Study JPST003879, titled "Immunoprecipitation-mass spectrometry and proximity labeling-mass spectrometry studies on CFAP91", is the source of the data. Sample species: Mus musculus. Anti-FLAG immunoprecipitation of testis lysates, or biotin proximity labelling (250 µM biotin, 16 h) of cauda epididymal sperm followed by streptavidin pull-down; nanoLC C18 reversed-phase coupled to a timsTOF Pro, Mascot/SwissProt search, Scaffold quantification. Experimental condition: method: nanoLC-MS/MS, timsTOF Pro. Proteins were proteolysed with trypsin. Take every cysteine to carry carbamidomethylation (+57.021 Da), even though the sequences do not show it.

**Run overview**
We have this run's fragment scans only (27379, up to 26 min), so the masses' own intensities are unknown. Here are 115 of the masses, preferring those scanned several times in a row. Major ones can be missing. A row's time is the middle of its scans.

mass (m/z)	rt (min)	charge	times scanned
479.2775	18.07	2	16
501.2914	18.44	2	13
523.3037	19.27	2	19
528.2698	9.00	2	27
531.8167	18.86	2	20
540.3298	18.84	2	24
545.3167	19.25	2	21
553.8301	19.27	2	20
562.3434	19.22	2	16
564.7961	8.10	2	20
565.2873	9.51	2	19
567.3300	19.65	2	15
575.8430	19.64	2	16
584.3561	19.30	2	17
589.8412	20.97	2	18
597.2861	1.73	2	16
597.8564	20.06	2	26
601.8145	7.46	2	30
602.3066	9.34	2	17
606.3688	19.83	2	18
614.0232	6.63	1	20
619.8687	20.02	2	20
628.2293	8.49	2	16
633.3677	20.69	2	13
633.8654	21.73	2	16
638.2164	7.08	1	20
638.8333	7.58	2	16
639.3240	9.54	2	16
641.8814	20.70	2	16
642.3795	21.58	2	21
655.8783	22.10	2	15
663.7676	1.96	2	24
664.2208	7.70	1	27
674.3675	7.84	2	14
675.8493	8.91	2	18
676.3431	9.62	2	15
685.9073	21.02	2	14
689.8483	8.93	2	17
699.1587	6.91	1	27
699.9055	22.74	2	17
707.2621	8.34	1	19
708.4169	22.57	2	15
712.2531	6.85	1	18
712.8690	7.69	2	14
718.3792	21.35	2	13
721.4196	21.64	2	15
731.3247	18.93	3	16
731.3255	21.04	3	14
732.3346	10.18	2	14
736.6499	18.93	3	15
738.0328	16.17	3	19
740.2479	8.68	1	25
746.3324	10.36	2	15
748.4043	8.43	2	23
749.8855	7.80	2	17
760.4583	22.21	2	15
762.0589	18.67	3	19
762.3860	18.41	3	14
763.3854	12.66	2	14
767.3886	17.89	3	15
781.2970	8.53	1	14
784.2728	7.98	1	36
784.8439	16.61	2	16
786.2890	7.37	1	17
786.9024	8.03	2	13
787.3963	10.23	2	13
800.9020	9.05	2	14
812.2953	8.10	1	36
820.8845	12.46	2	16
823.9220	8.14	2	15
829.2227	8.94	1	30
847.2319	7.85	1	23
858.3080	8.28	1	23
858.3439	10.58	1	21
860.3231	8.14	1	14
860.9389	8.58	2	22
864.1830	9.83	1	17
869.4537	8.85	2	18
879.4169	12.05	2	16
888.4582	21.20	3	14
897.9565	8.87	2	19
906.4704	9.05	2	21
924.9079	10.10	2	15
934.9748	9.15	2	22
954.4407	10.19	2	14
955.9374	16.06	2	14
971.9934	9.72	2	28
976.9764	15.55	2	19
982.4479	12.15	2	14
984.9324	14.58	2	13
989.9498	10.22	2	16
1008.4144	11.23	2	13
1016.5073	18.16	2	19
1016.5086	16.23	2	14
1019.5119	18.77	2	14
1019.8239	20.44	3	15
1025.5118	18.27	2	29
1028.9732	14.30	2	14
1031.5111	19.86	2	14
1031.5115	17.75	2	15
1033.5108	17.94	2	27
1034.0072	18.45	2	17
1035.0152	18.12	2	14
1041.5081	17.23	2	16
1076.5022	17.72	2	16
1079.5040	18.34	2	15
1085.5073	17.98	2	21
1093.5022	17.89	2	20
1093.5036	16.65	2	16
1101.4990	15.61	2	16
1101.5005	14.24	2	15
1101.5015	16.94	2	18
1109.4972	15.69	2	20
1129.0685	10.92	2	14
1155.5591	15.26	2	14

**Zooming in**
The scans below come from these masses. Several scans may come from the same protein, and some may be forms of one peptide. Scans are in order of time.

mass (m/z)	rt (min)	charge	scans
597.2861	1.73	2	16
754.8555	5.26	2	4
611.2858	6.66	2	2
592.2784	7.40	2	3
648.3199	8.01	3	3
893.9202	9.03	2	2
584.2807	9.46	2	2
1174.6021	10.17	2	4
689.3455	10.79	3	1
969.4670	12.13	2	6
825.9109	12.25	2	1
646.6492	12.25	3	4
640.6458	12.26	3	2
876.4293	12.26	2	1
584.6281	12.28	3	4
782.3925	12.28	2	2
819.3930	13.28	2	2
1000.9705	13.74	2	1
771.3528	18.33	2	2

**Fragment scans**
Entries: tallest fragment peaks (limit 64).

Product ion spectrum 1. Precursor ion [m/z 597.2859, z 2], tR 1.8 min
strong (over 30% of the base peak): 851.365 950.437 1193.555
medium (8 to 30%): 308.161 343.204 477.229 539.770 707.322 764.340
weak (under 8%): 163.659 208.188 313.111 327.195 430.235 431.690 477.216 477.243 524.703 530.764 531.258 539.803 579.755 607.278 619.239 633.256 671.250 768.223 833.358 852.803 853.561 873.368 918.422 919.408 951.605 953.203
Candidates, best first:
- DKVSGTESGGEK: very strong, 99%
Peak labels: y_5 = 477.229; y_7 +TE = 707.322; y_8 +G = 764.340; y_9 +S = 851.365; y_10 +V = 950.437; y_11²⁺ +K = 539.770; b_3 +DKV = 343.204; b_4 +S = 430.235; b_10 = 918.422; y_9-H2O = 833.358; y_11-H2O²⁺ = 530.764; y_11-NH3²⁺ = 531.258; precursor = 1193.555

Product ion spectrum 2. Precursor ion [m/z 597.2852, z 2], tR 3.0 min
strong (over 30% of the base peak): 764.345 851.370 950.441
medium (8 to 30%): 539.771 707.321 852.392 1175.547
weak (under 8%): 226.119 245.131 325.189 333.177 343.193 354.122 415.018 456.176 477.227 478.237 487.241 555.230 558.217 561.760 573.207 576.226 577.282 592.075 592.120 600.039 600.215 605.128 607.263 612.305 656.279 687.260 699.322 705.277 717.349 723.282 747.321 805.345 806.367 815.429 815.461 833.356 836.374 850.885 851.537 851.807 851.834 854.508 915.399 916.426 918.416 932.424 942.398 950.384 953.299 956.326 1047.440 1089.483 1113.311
Same precursor as scan 1. Recurring here: that scan's b_10, y_5, y_7, y_8, y_9, y_10 and y_11²⁺.
Candidates, best first:
- DKVSGTESGGEK: very strong, 99%
Peak labels: y_3 +GEK = 333.177; y_5 +SG = 477.227; y_7 +TE = 707.321; y_8 +G = 764.345; y_9 +S = 851.370; y_10 +V = 950.441; y_11²⁺ +K = 539.771; b_3 +DKV = 343.193; b_5 +SG = 487.241; b_7 +TE = 717.349; b_10 +SGG = 918.416; b_11 +E = 1047.440; y_8-NH3 = 747.321; y_9-H2O = 833.356; y_10-H2O = 932.424; b_2-H2O = 226.119; b_3-H2O = 325.189; b_7-H2O = 699.322

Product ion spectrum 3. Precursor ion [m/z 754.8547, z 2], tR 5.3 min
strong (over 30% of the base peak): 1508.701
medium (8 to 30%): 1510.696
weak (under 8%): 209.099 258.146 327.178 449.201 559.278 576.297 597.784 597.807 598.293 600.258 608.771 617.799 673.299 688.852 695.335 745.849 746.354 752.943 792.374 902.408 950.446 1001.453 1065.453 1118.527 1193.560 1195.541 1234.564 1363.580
Candidates, best first:
- DTVKDSASEKGDEK: strong, 90%
Peak labels: y_5 = 576.297; y_7 +SE = 792.374; y_9 +SA = 950.446; y_10 +D = 1065.453; y_11 +K = 1193.560; b_5 = 559.278; b_11 = 1118.527; y_2-H2O = 258.146; b_12-NH3²⁺ = 608.771; b_13-NH3²⁺ = 673.299; precursor-H2O²⁺ = 745.849; precursor-NH3²⁺ = 746.354; precursor = 1508.701

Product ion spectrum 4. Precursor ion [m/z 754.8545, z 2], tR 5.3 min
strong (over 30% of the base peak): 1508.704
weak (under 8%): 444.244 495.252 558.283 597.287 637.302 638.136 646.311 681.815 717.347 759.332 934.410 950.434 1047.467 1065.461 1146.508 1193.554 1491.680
Same precursor as scan 3 and at about the same time. Recurring here: that scan's y_9, y_10 and y_11.
Candidates, best first:
- DTVKDSASEKGDEK: strong, 90%
Peak labels: y_9 = 950.434; y_10 +D = 1065.461; y_11 +K = 1193.554; y_11²⁺ = 597.287; b_4 = 444.244; b_6 +DS = 646.311; b_7 +A = 717.347; b_13²⁺ = 681.815; y_5-H2O = 558.283; y_10-H2O = 1047.467; precursor = 1508.704

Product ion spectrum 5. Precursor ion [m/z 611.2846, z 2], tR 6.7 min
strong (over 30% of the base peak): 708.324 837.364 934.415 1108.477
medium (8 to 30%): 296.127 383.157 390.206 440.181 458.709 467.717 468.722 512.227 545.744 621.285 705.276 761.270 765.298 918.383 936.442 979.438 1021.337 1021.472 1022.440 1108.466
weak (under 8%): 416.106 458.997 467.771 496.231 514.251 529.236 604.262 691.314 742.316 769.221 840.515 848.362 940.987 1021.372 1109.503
Candidates, best first:
- ISSPESGSSQSR: very strong, 99%
Peak labels: y_3 +QSR = 390.206; y_6 +GSS = 621.285; y_7 +S = 708.324; y_8 +E = 837.364; y_9 +P = 934.415; y_9²⁺ = 467.717; y_11 +SS = 1108.477; b_5 = 514.251; y_6-NH3 = 604.262; y_9-H2O²⁺ = 458.709; y_11-H2O²⁺ = 545.744; b_5-H2O = 496.231

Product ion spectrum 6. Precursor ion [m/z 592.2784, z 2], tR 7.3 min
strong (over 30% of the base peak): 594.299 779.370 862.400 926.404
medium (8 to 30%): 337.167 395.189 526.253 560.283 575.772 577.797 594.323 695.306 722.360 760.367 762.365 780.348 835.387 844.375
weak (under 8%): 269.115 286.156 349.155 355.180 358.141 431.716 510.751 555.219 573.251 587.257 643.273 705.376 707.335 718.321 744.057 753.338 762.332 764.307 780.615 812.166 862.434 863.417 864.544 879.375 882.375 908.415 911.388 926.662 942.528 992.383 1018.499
Candidates, best first:
- TGVM(ox)GQYQQR: very strong, 98%
Peak labels: y_4 = 594.299; y_5 +Q = 722.360; y_6 +G = 779.370; y_7 +M(ox) = 926.404; b_7 = 753.338; y_2-NH3 = 286.156; y_6-NH3 = 762.365; y_9-CH4SO = 1018.499; precursor-CH4SO²⁺ = 560.283

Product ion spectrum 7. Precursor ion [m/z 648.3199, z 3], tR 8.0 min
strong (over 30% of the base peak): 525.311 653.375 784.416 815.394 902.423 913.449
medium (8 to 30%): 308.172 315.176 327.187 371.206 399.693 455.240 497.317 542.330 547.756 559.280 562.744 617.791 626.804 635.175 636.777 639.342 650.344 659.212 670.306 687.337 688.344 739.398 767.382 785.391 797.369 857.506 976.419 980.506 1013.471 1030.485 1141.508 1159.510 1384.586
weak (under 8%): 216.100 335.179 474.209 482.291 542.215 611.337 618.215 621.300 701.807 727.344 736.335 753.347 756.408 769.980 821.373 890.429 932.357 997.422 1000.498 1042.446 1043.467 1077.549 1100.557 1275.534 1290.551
Candidates, best first:
- RGTPIQMEQSQQSTHSK: very strong, 99%
Peak labels: y_3 +HSK = 371.206; y_5 +ST = 559.280; y_6 +Q = 687.337; y_7 +Q = 815.394; y_8 +S = 902.423; y_9 +Q = 1030.485; y_10 +E = 1159.510; y_11 +M = 1290.551; b_3 +RGT = 315.176; b_5 +PI = 525.311; b_6 +Q = 653.375; b_6²⁺ = 327.187; b_7 +M = 784.416; b_8 +E = 913.449; b_13²⁺ = 736.335; y_6-NH3 = 670.306; y_7-H2O = 797.369; y_7-NH3²⁺ = 399.693; y_9-NH3 = 1013.471; y_10-H2O = 1141.508; y_11-H2O²⁺ = 636.777; b_7-NH3 = 767.382; b_13-H2O²⁺ = 727.344; a_5 = 497.317; a_7 = 756.408

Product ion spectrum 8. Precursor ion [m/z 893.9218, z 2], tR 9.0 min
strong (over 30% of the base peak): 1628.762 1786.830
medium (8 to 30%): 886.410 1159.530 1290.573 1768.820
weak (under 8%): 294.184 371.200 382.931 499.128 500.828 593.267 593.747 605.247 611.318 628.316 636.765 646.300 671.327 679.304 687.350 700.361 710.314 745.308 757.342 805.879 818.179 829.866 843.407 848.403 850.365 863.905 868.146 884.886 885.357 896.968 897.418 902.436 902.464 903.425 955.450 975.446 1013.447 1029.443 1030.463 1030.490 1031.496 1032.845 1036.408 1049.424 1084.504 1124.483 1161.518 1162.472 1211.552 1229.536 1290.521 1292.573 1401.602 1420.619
Compared with scan 7, the neutral mass is about 156.11 Da lighter. The peaks in common include that scan's y_3, y_6, y_8, y_9, y_10 and y_11. Moved by the same mass: that scan's b_7 to 628.316 (b_6 here), b_8 to 757.342 (b_7 here).
Candidates, best first:
- GTPIQMEQSQQSTHSK: strong, 90%
Peak labels: y_3 +HSK = 371.200; y_6 +QST = 687.350; y_8 +SQ = 902.436; y_9 +Q = 1030.490; y_10 +E = 1159.530; y_11 +M = 1290.573; y_14 +PIQ = 1628.762; b_6 = 628.316; b_7 +E = 757.342; y_9-NH3 = 1013.447; y_12-NH3 = 1401.602; y_14-H2O²⁺ = 805.879; b_11-NH3 = 1211.552; precursor = 1786.830; y_9 13C = 1031.496

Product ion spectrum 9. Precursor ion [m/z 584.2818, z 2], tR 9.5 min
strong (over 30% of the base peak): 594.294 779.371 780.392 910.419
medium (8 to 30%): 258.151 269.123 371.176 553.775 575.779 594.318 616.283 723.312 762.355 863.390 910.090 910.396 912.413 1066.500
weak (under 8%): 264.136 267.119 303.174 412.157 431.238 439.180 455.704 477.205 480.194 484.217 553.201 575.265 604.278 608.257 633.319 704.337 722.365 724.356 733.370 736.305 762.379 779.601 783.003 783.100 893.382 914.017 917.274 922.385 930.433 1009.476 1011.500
Compared with scan 6, the neutral mass is about 15.99 Da lighter. The peaks in common include that scan's y_4 and y_6. Moved by the same mass: scan 6's y_7 to 910.419.
Candidates, best first:
- TGVMGQYQQR: very strong, 99%
Peak labels: y_2 +QR = 303.174; y_3 +Q = 431.238; y_4 +Y = 594.294; y_6 +GQ = 779.371; y_7 +M = 910.419; y_7²⁺ = 455.704; y_8 +V = 1009.476; y_9 +G = 1066.500; y_6-NH3 = 762.355; y_7-NH3 = 893.382; b_4-H2O = 371.176; precursor-H2O²⁺ = 575.265; internal-GQYQ = 477.205

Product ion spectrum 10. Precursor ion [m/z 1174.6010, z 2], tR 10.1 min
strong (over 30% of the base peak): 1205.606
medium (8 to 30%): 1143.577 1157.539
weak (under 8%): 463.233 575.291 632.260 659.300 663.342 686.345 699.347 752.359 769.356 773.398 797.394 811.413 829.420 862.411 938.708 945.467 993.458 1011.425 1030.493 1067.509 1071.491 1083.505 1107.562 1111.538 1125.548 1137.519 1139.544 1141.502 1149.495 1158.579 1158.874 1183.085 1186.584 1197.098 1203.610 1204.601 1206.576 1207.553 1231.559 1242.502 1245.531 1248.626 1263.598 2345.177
Candidates, best first: no peptide assigned

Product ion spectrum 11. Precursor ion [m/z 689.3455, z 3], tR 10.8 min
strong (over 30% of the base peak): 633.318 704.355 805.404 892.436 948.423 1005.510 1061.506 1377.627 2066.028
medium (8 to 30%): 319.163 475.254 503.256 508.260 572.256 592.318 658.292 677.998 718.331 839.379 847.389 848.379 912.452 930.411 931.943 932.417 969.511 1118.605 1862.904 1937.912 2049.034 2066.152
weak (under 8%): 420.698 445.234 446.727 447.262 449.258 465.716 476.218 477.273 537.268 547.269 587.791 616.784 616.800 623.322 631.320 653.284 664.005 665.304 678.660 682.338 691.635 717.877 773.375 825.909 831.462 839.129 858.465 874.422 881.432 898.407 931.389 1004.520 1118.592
Candidates, best first:
- KDATSSQETLLSTAADKDGK: very strong, 99%
Peak labels: y_3 +DGK = 319.163; y_4 +K = 447.262; y_6 +AD = 633.318; y_7 +A = 704.355; y_8 +T = 805.404; y_9 +S = 892.436; y_9²⁺ = 446.727; y_10 +L = 1005.510; y_11 +L = 1118.605; y_16²⁺ = 825.909; y_19 +DAT = 1937.912; b_5 = 503.256; b_7 +SQ = 718.331; b_8 +E = 847.389; b_9 +T = 948.423; b_10 +L = 1061.506; b_11²⁺ +L = 587.791; b_12²⁺ +S = 631.320; b_17²⁺ = 874.422; b_18 +D = 1862.904; b_18²⁺ = 931.943; b_6-H2O = 572.256; b_9-H2O = 930.411; b_9-NH3 = 931.389; b_9-H2O²⁺ = 465.716; precursor = 2066.028

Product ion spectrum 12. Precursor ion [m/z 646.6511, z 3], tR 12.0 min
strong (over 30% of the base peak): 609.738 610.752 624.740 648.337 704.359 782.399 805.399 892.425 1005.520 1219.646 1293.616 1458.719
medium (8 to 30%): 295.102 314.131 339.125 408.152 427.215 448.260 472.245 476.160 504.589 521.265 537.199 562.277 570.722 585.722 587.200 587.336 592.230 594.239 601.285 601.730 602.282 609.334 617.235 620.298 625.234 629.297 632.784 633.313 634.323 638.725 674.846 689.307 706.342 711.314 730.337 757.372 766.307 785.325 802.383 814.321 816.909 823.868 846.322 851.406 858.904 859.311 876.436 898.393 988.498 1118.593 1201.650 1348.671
Relative to scan 11, the neutral mass is about 128.08 Da lighter. The peaks in common include that scan's y_6, y_7, y_8, y_9, y_10 and y_11.
Candidates, best first:
- DATSSQETLLSTAADKDGK: very strong, 99%
Peak labels: y_5 = 562.277; y_6 +A = 633.313; y_7 +A = 704.359; y_8 +T = 805.399; y_9 +S = 892.425; y_10 +L = 1005.520; y_11 +L = 1118.593; y_12 +T = 1219.646; y_13 +E = 1348.671; y_13²⁺ = 674.846; y_15²⁺ +SQ = 782.399; y_17²⁺ +TS = 876.436; y_10-NH3 = 988.498; y_12-H2O = 1201.650; y_14-H2O = 1458.719; y_16-H2O²⁺ = 816.909; b_17-H2O²⁺ = 858.904

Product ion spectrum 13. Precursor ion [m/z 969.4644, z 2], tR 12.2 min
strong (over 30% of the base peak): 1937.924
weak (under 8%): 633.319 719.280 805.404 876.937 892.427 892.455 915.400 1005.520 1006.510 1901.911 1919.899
The same neutral mass as scan 12, in a different charge state and at about the same time. The peaks in common include that scan's y_6, y_8 and y_10.
Candidates, best first:
- DATSSQETLLSTAADKDGK: strong, 90%
Peak labels: y_6 = 633.319; y_8 +TA = 805.404; y_10 +LS = 1005.520; b_7 = 719.280; b_9-H2O = 915.400; precursor = 1937.924

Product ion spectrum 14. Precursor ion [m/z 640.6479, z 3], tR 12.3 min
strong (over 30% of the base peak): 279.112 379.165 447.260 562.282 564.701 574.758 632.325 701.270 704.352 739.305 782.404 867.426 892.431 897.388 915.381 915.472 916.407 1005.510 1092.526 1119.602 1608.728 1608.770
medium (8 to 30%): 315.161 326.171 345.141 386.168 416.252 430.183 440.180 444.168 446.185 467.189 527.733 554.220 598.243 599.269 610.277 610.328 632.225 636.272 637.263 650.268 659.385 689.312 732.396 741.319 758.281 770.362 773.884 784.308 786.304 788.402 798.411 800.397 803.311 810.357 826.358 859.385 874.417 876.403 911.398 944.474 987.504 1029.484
Candidates, best first:
- DAT(-h2o)SSQETLLSTAADKDGK: weak, 45%
- DATS(-h2o)SQETLLSTAADKDGK: very weak, 35%
- something unlisted: very weak, 20%
The site of the modification is ambiguous.
Peak labels for the first candidate: y_4 = 447.260; y_5 +D = 562.282; y_7 +AA = 704.352; y_9 +ST = 892.431; y_10 +L = 1005.510; y_12²⁺ +TL = 610.328; y_15²⁺ +SQE = 782.404; y_17²⁺ +T(-h2o)S = 867.426; b_5 = 444.168; b_7 +QE = 701.270; y_9-H2O = 874.417; y_10-H2O = 987.504; y_15-NH3²⁺ = 773.884; b_6-H2O = 554.220; b_8-H2O = 784.308; b_9-H2O = 897.388; internal-SQE = 345.141; internal-T(-h2o)SSQ = 386.168; internal-SQET = 446.185

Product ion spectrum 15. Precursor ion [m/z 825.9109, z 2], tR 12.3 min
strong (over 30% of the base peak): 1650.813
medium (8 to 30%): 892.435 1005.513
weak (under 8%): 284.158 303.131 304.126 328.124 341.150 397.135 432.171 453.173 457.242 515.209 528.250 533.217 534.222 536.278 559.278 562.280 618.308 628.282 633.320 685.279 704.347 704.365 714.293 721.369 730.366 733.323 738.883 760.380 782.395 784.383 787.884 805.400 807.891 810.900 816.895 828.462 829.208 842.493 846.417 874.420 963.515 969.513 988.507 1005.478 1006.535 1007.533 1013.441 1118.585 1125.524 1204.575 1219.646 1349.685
Against scan 13, the neutral mass is about 287.11 Da lighter. The peaks in common include scan 13's y_6, y_8 and y_10. Moved by the same mass: scan 13's b_7 to 432.171 (b_4 here).
Candidates, best first:
- SSQETLLSTAADKDGK: very strong, 99%
Peak labels: y_5 = 562.280; y_6 +A = 633.320; y_7 +A = 704.365; y_8 +T = 805.400; y_9 +S = 892.435; y_10 +L = 1005.513; y_11 +L = 1118.585; y_12 +T = 1219.646; y_14²⁺ +QE = 738.883; y_15²⁺ +S = 782.395; b_3 +SSQ = 303.131; b_4 +E = 432.171; b_5 +T = 533.217; b_8 +LLS = 846.417; b_12 = 1204.575; y_9-H2O = 874.420; y_10-NH3 = 988.507; y_14-NH3²⁺ = 730.366; b_5-H2O = 515.209; b_6-H2O = 628.282; precursor-H2O²⁺ = 816.895; precursor = 1650.813

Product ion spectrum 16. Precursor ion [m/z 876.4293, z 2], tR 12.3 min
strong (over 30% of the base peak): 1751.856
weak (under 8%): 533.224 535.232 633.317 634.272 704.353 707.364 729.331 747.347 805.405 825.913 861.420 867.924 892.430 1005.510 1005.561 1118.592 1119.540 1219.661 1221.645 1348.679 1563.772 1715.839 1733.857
Relative to scan 15, this peptide measures about 101.04 Da heavier. Recurring here: that scan's y_6, y_7, y_8, y_9, y_10, y_11 and y_12.
Candidates, best first:
- TSSQETLLSTAADKDGK: very strong, 99%
Peak labels: y_6 = 633.317; y_7 +A = 704.353; y_8 +T = 805.405; y_9 +S = 892.430; y_10 +L = 1005.510; y_11 +L = 1118.592; y_12 +T = 1219.661; y_13 +E = 1348.679; y_15 +SQ = 1563.772; y_16²⁺ +S = 825.913; b_5 = 533.224; b_6 +T = 634.272; b_7 +L = 747.347; b_11 = 1119.540; b_7-H2O = 729.331; precursor-NH3²⁺ = 867.924; precursor = 1751.856

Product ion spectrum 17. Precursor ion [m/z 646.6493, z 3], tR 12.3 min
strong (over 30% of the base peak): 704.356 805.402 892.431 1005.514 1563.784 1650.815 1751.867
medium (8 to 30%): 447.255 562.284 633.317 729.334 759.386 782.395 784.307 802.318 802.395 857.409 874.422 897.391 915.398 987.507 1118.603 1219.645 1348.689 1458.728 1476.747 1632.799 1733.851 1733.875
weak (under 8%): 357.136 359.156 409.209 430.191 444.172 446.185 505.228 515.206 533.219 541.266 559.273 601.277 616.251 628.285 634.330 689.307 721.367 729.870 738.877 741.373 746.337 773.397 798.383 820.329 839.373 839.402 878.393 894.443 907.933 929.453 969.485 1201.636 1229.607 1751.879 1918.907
Same precursor as scan 12 and at about the same time. Shared peaks include that scan's y_7, y_8, y_9, y_10, y_11, y_12, y_13 and y_15²⁺.
Candidates, best first:
- DATSSQETLLSTAADKDGK: very strong, 99%
Peak labels: y_4 = 447.255; y_5 +D = 562.284; y_6 +A = 633.317; y_7 +A = 704.356; y_8 +T = 805.402; y_9 +S = 892.431; y_10 +L = 1005.514; y_11 +L = 1118.603; y_12 +T = 1219.645; y_13 +E = 1348.689; y_14 +Q = 1476.747; y_14²⁺ = 738.877; y_15 +S = 1563.784; y_15²⁺ = 782.395; y_16 +S = 1650.815; y_17 +T = 1751.867; b_8 = 820.329; y_9-H2O = 874.422; y_10-H2O = 987.507; y_12-H2O = 1201.636; y_14-H2O = 1458.728; y_14-H2O²⁺ = 729.870; y_15-H2O²⁺ = 773.397; y_16-H2O = 1632.799; y_17-H2O = 1733.851; b_4-H2O = 357.136; b_5-H2O = 444.172; b_8-H2O = 802.318; b_9-H2O = 915.398; internal-QET = 359.156; internal-ADKD = 430.191; internal-SQET = 446.185

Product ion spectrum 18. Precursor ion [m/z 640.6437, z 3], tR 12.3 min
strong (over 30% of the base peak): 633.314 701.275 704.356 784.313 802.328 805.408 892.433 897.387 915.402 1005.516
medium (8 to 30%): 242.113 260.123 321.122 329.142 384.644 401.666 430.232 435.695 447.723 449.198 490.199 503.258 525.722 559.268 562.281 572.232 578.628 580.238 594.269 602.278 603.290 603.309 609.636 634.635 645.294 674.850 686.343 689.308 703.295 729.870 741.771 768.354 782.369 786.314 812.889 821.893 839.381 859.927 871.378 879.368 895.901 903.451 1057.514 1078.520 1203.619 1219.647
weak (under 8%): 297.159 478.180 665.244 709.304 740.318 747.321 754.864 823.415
Candidates, best first:
- D(-h2o)ATSSQETLLSTAADKDGK: very weak, 25%
- DAT(-h2o)SSQETLLSTAADKDGK: very weak, 20%
- DATS(-h2o)SQETLLSTAADKDGK: very weak, 15%
- DATSS(-h2o)QETLLSTAADKDGK: very weak, 15%
- something unlisted: very weak, 25%
The site of the modification is ambiguous.
Peak labels for the first candidate: y_5 = 562.281; y_6 +A = 633.314; y_7 +A = 704.356; y_8 +T = 805.408; y_9 +S = 892.433; y_10 +L = 1005.516; y_10²⁺ = 503.258; y_12 +TL = 1219.647; y_13²⁺ +E = 674.850; b_6 = 572.232; b_7 +E = 701.275; b_8 +T = 802.328; b_9 +L = 915.402; y_4-NH3 = 430.232; y_7-H2O = 686.343; y_14-H2O²⁺ = 729.870; b_8-H2O = 784.313; b_9-H2O = 897.387; a_3 = 242.113; precursor-H2O³⁺ = 634.635; internal-ATS = 260.123

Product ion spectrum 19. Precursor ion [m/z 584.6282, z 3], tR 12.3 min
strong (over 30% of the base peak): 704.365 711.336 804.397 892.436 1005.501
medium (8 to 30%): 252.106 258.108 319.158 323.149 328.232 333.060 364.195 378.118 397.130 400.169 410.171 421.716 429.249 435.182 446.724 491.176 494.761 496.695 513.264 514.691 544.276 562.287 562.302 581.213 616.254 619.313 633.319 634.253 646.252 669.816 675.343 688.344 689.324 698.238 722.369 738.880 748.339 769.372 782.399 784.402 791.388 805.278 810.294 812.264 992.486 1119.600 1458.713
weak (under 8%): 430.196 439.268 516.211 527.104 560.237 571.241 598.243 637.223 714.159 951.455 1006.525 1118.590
Same neutral mass as scan 16, at another charge and at about the same time. Recurring here: that scan's y_6, y_7, y_9 and y_11.
Candidates, best first:
- TSSQETLLSTAADKDGK: very strong, 98%
Peak labels: y_3 +DGK = 319.158; y_5 +DK = 562.287; y_6 +A = 633.319; y_7 +A = 704.365; y_9 +ST = 892.436; y_9²⁺ = 446.724; y_11 +LL = 1118.590; y_14²⁺ +QET = 738.880; y_15²⁺ +S = 782.399; y_4-H2O = 429.249; y_5-H2O = 544.276; b_3-H2O = 258.108; b_6-H2O = 616.254; internal-ADKD = 430.196; y_11 13C = 1119.600

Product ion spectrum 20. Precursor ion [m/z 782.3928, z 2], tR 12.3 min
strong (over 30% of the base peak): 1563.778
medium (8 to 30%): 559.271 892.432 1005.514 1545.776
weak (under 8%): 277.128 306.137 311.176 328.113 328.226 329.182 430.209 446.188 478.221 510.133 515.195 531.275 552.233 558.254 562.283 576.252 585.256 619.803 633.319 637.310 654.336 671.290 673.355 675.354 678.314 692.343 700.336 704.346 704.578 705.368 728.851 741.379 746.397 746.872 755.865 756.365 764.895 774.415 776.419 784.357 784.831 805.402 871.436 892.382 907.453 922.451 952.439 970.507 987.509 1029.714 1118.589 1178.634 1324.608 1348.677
Relative to scan 15, this peptide measures about 87.04 Da lighter. The peaks in common include scan 15's y_5, y_6, y_8, y_9, y_10 and y_11. Moved by the same mass: scan 15's b_5 to 446.188 (b_4 here).
Candidates, best first:
- SQETLLSTAADKDGK: very strong, 99%
Peak labels: y_5 = 562.283; y_6 +A = 633.319; y_7 +A = 704.346; y_8 +T = 805.402; y_9 +S = 892.432; y_10 +L = 1005.514; y_11 +L = 1118.589; y_13 +ET = 1348.677; b_4 = 446.188; b_5 +L = 559.271; y_10-H2O = 987.509; b_3-NH3 = 328.113; b_6-H2O = 654.336; b_7-H2O = 741.379; b_14-H2O²⁺ = 700.336; a_5 = 531.275; precursor = 1563.778

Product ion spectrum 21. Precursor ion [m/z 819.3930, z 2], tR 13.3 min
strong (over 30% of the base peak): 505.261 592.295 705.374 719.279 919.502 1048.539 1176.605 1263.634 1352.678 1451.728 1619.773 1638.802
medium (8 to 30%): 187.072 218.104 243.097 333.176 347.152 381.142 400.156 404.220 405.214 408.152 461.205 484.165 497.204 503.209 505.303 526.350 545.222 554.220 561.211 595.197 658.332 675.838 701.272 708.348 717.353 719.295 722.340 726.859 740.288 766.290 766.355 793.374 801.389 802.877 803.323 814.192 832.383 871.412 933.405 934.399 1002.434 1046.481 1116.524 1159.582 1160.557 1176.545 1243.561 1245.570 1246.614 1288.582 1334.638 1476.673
Relative to scan 13, the neutral mass is about 300.14 Da lighter. Recurring here: scan 13's b_7. Shifted by that mass: scan 13's y_6 to 333.176 (y_3 here), y_8 to 505.261 (y_5 here), y_10 to 705.374 (y_7 here).
Candidates, best first:
- DATSSQETLLSTAADK: very strong, 99%
Peak labels: y_3 +ADK = 333.176; y_4 +A = 404.220; y_5 +T = 505.261; y_6 +S = 592.295; y_7 +L = 705.374; y_9 +TL = 919.502; y_10 +E = 1048.539; y_11 +Q = 1176.605; y_12 +S = 1263.634; y_13²⁺ +S = 675.838; y_14 +T = 1451.728; b_2 +DA = 187.072; b_7 = 719.279; b_9 +TL = 933.405; b_10 +L = 1046.481; y_11-NH3 = 1159.582; y_12-NH3 = 1246.614; y_14-H2O²⁺ = 717.353; b_7-H2O = 701.272; b_11-NH3 = 1116.524; b_13-NH3 = 1288.582; internal-ATSS = 347.152

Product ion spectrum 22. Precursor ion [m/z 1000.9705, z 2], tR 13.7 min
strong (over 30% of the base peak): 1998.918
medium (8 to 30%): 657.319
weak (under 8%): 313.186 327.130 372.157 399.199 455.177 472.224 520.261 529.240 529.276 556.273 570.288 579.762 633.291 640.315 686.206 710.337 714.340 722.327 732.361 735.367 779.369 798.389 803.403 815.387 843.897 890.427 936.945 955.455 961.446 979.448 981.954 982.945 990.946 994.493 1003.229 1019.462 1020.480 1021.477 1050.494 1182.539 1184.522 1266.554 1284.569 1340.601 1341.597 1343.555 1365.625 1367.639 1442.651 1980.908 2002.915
Candidates, best first:
- AQLDQTGHYLFCVCGTK with an M+3 precursor: moderate, 70%
- something unlisted: very weak, 30%
Peak labels: y_11 = 1341.597; y_12 +T = 1442.651; b_3 +AQL = 313.186; b_5 +DQ = 556.273; b_6 +T = 657.319; b_7 +G = 714.340; precursor-NH3²⁺ = 990.946

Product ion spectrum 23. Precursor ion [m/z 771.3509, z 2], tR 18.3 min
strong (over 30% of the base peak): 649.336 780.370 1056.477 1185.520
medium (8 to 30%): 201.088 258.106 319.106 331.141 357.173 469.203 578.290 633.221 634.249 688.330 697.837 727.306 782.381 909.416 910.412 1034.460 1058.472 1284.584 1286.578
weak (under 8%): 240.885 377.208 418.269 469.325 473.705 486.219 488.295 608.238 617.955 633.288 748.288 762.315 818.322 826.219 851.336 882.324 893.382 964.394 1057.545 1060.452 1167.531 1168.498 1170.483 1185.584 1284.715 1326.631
Candidates, best first:
- (ac)-SQVEFEMACASLK: very strong, 99%
Peak labels: y_4 = 418.269; y_5 +C = 578.290; y_6 +A = 649.336; y_7 +M = 780.370; y_8 +E = 909.416; y_9 +F = 1056.477; y_10 +E = 1185.520; y_11 +V = 1284.584; b_2 +(ac)-SQ = 258.106; b_3 +V = 357.173; b_4 +E = 486.219; b_5 +F = 633.288; b_6 +E = 762.315; b_7 +M = 893.382; b_8 +A = 964.394; y_10-H2O = 1167.531; y_10-NH3 = 1168.498; y_12-H2O²⁺ = 697.837; internal-CAS = 319.106

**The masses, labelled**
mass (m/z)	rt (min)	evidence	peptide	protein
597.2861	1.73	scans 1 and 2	DKVSGTESGGEK	Cylc2
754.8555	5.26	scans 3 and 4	DTVKDSASEKGDEK	Cylc2
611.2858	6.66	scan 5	ISSPESGSSQSR	Predicted gene, 50092 (A0A3Q4EGK1)
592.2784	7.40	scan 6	TGVM(ox)GQYQQR	Predicted gene, 50092 (A0A3Q4EGK1)
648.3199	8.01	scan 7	RGTPIQMEQSQQSTHSK	Predicted gene, 50092 (A0A3Q4EGK1)
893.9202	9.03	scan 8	GTPIQMEQSQQSTHSK	Predicted gene, 50092 (A0A3Q4EGK1)
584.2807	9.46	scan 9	TGVMGQYQQR	Predicted gene, 50092 (A0A3Q4EGK1)
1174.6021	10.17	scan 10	not assigned	-
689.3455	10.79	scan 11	KDATSSQETLLSTAADKDGK	Cylc2
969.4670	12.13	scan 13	DATSSQETLLSTAADKDGK	Cylc2
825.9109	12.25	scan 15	SSQETLLSTAADKDGK	Cylc2
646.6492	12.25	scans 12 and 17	DATSSQETLLSTAADKDGK	Cylc2
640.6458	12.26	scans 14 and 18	DAT(-h2o)SSQETLLSTAADKDGK (only a guess)	Cylc2, if the peptide is right
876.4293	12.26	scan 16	TSSQETLLSTAADKDGK	Cylc2
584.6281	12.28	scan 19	TSSQETLLSTAADKDGK	Cylc2
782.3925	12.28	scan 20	SQETLLSTAADKDGK	Cylc2
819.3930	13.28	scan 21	DATSSQETLLSTAADK	Cylc2
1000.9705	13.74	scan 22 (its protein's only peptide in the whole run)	AQLDQTGHYLFCVCGTK with an M+3 precursor (uncertain)	Tbl3, if the peptide is right (rests on one peptide)
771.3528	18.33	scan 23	(ac)-SQVEFEMACASLK	Dbil5

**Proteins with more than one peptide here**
- Scans 1, 2, 3, 4, 11, 12, 13, 15, 16, 17, 19, 20 and 21: 8 peptides of Cylicin-2 (Cylc2, A0A571BEE2). These scans cover residues 246-257, 296-315 and 330-343 of its 422 residues. Scans 14 and 18 may belong here too.
- Scans 5, 6, 7, 8 and 9: 4 peptides of Predicted gene, 50092 (Gm50092, A0A3Q4EGK1). These scans cover residues 136-145, 365-381 and 436-447 of its 575 residues.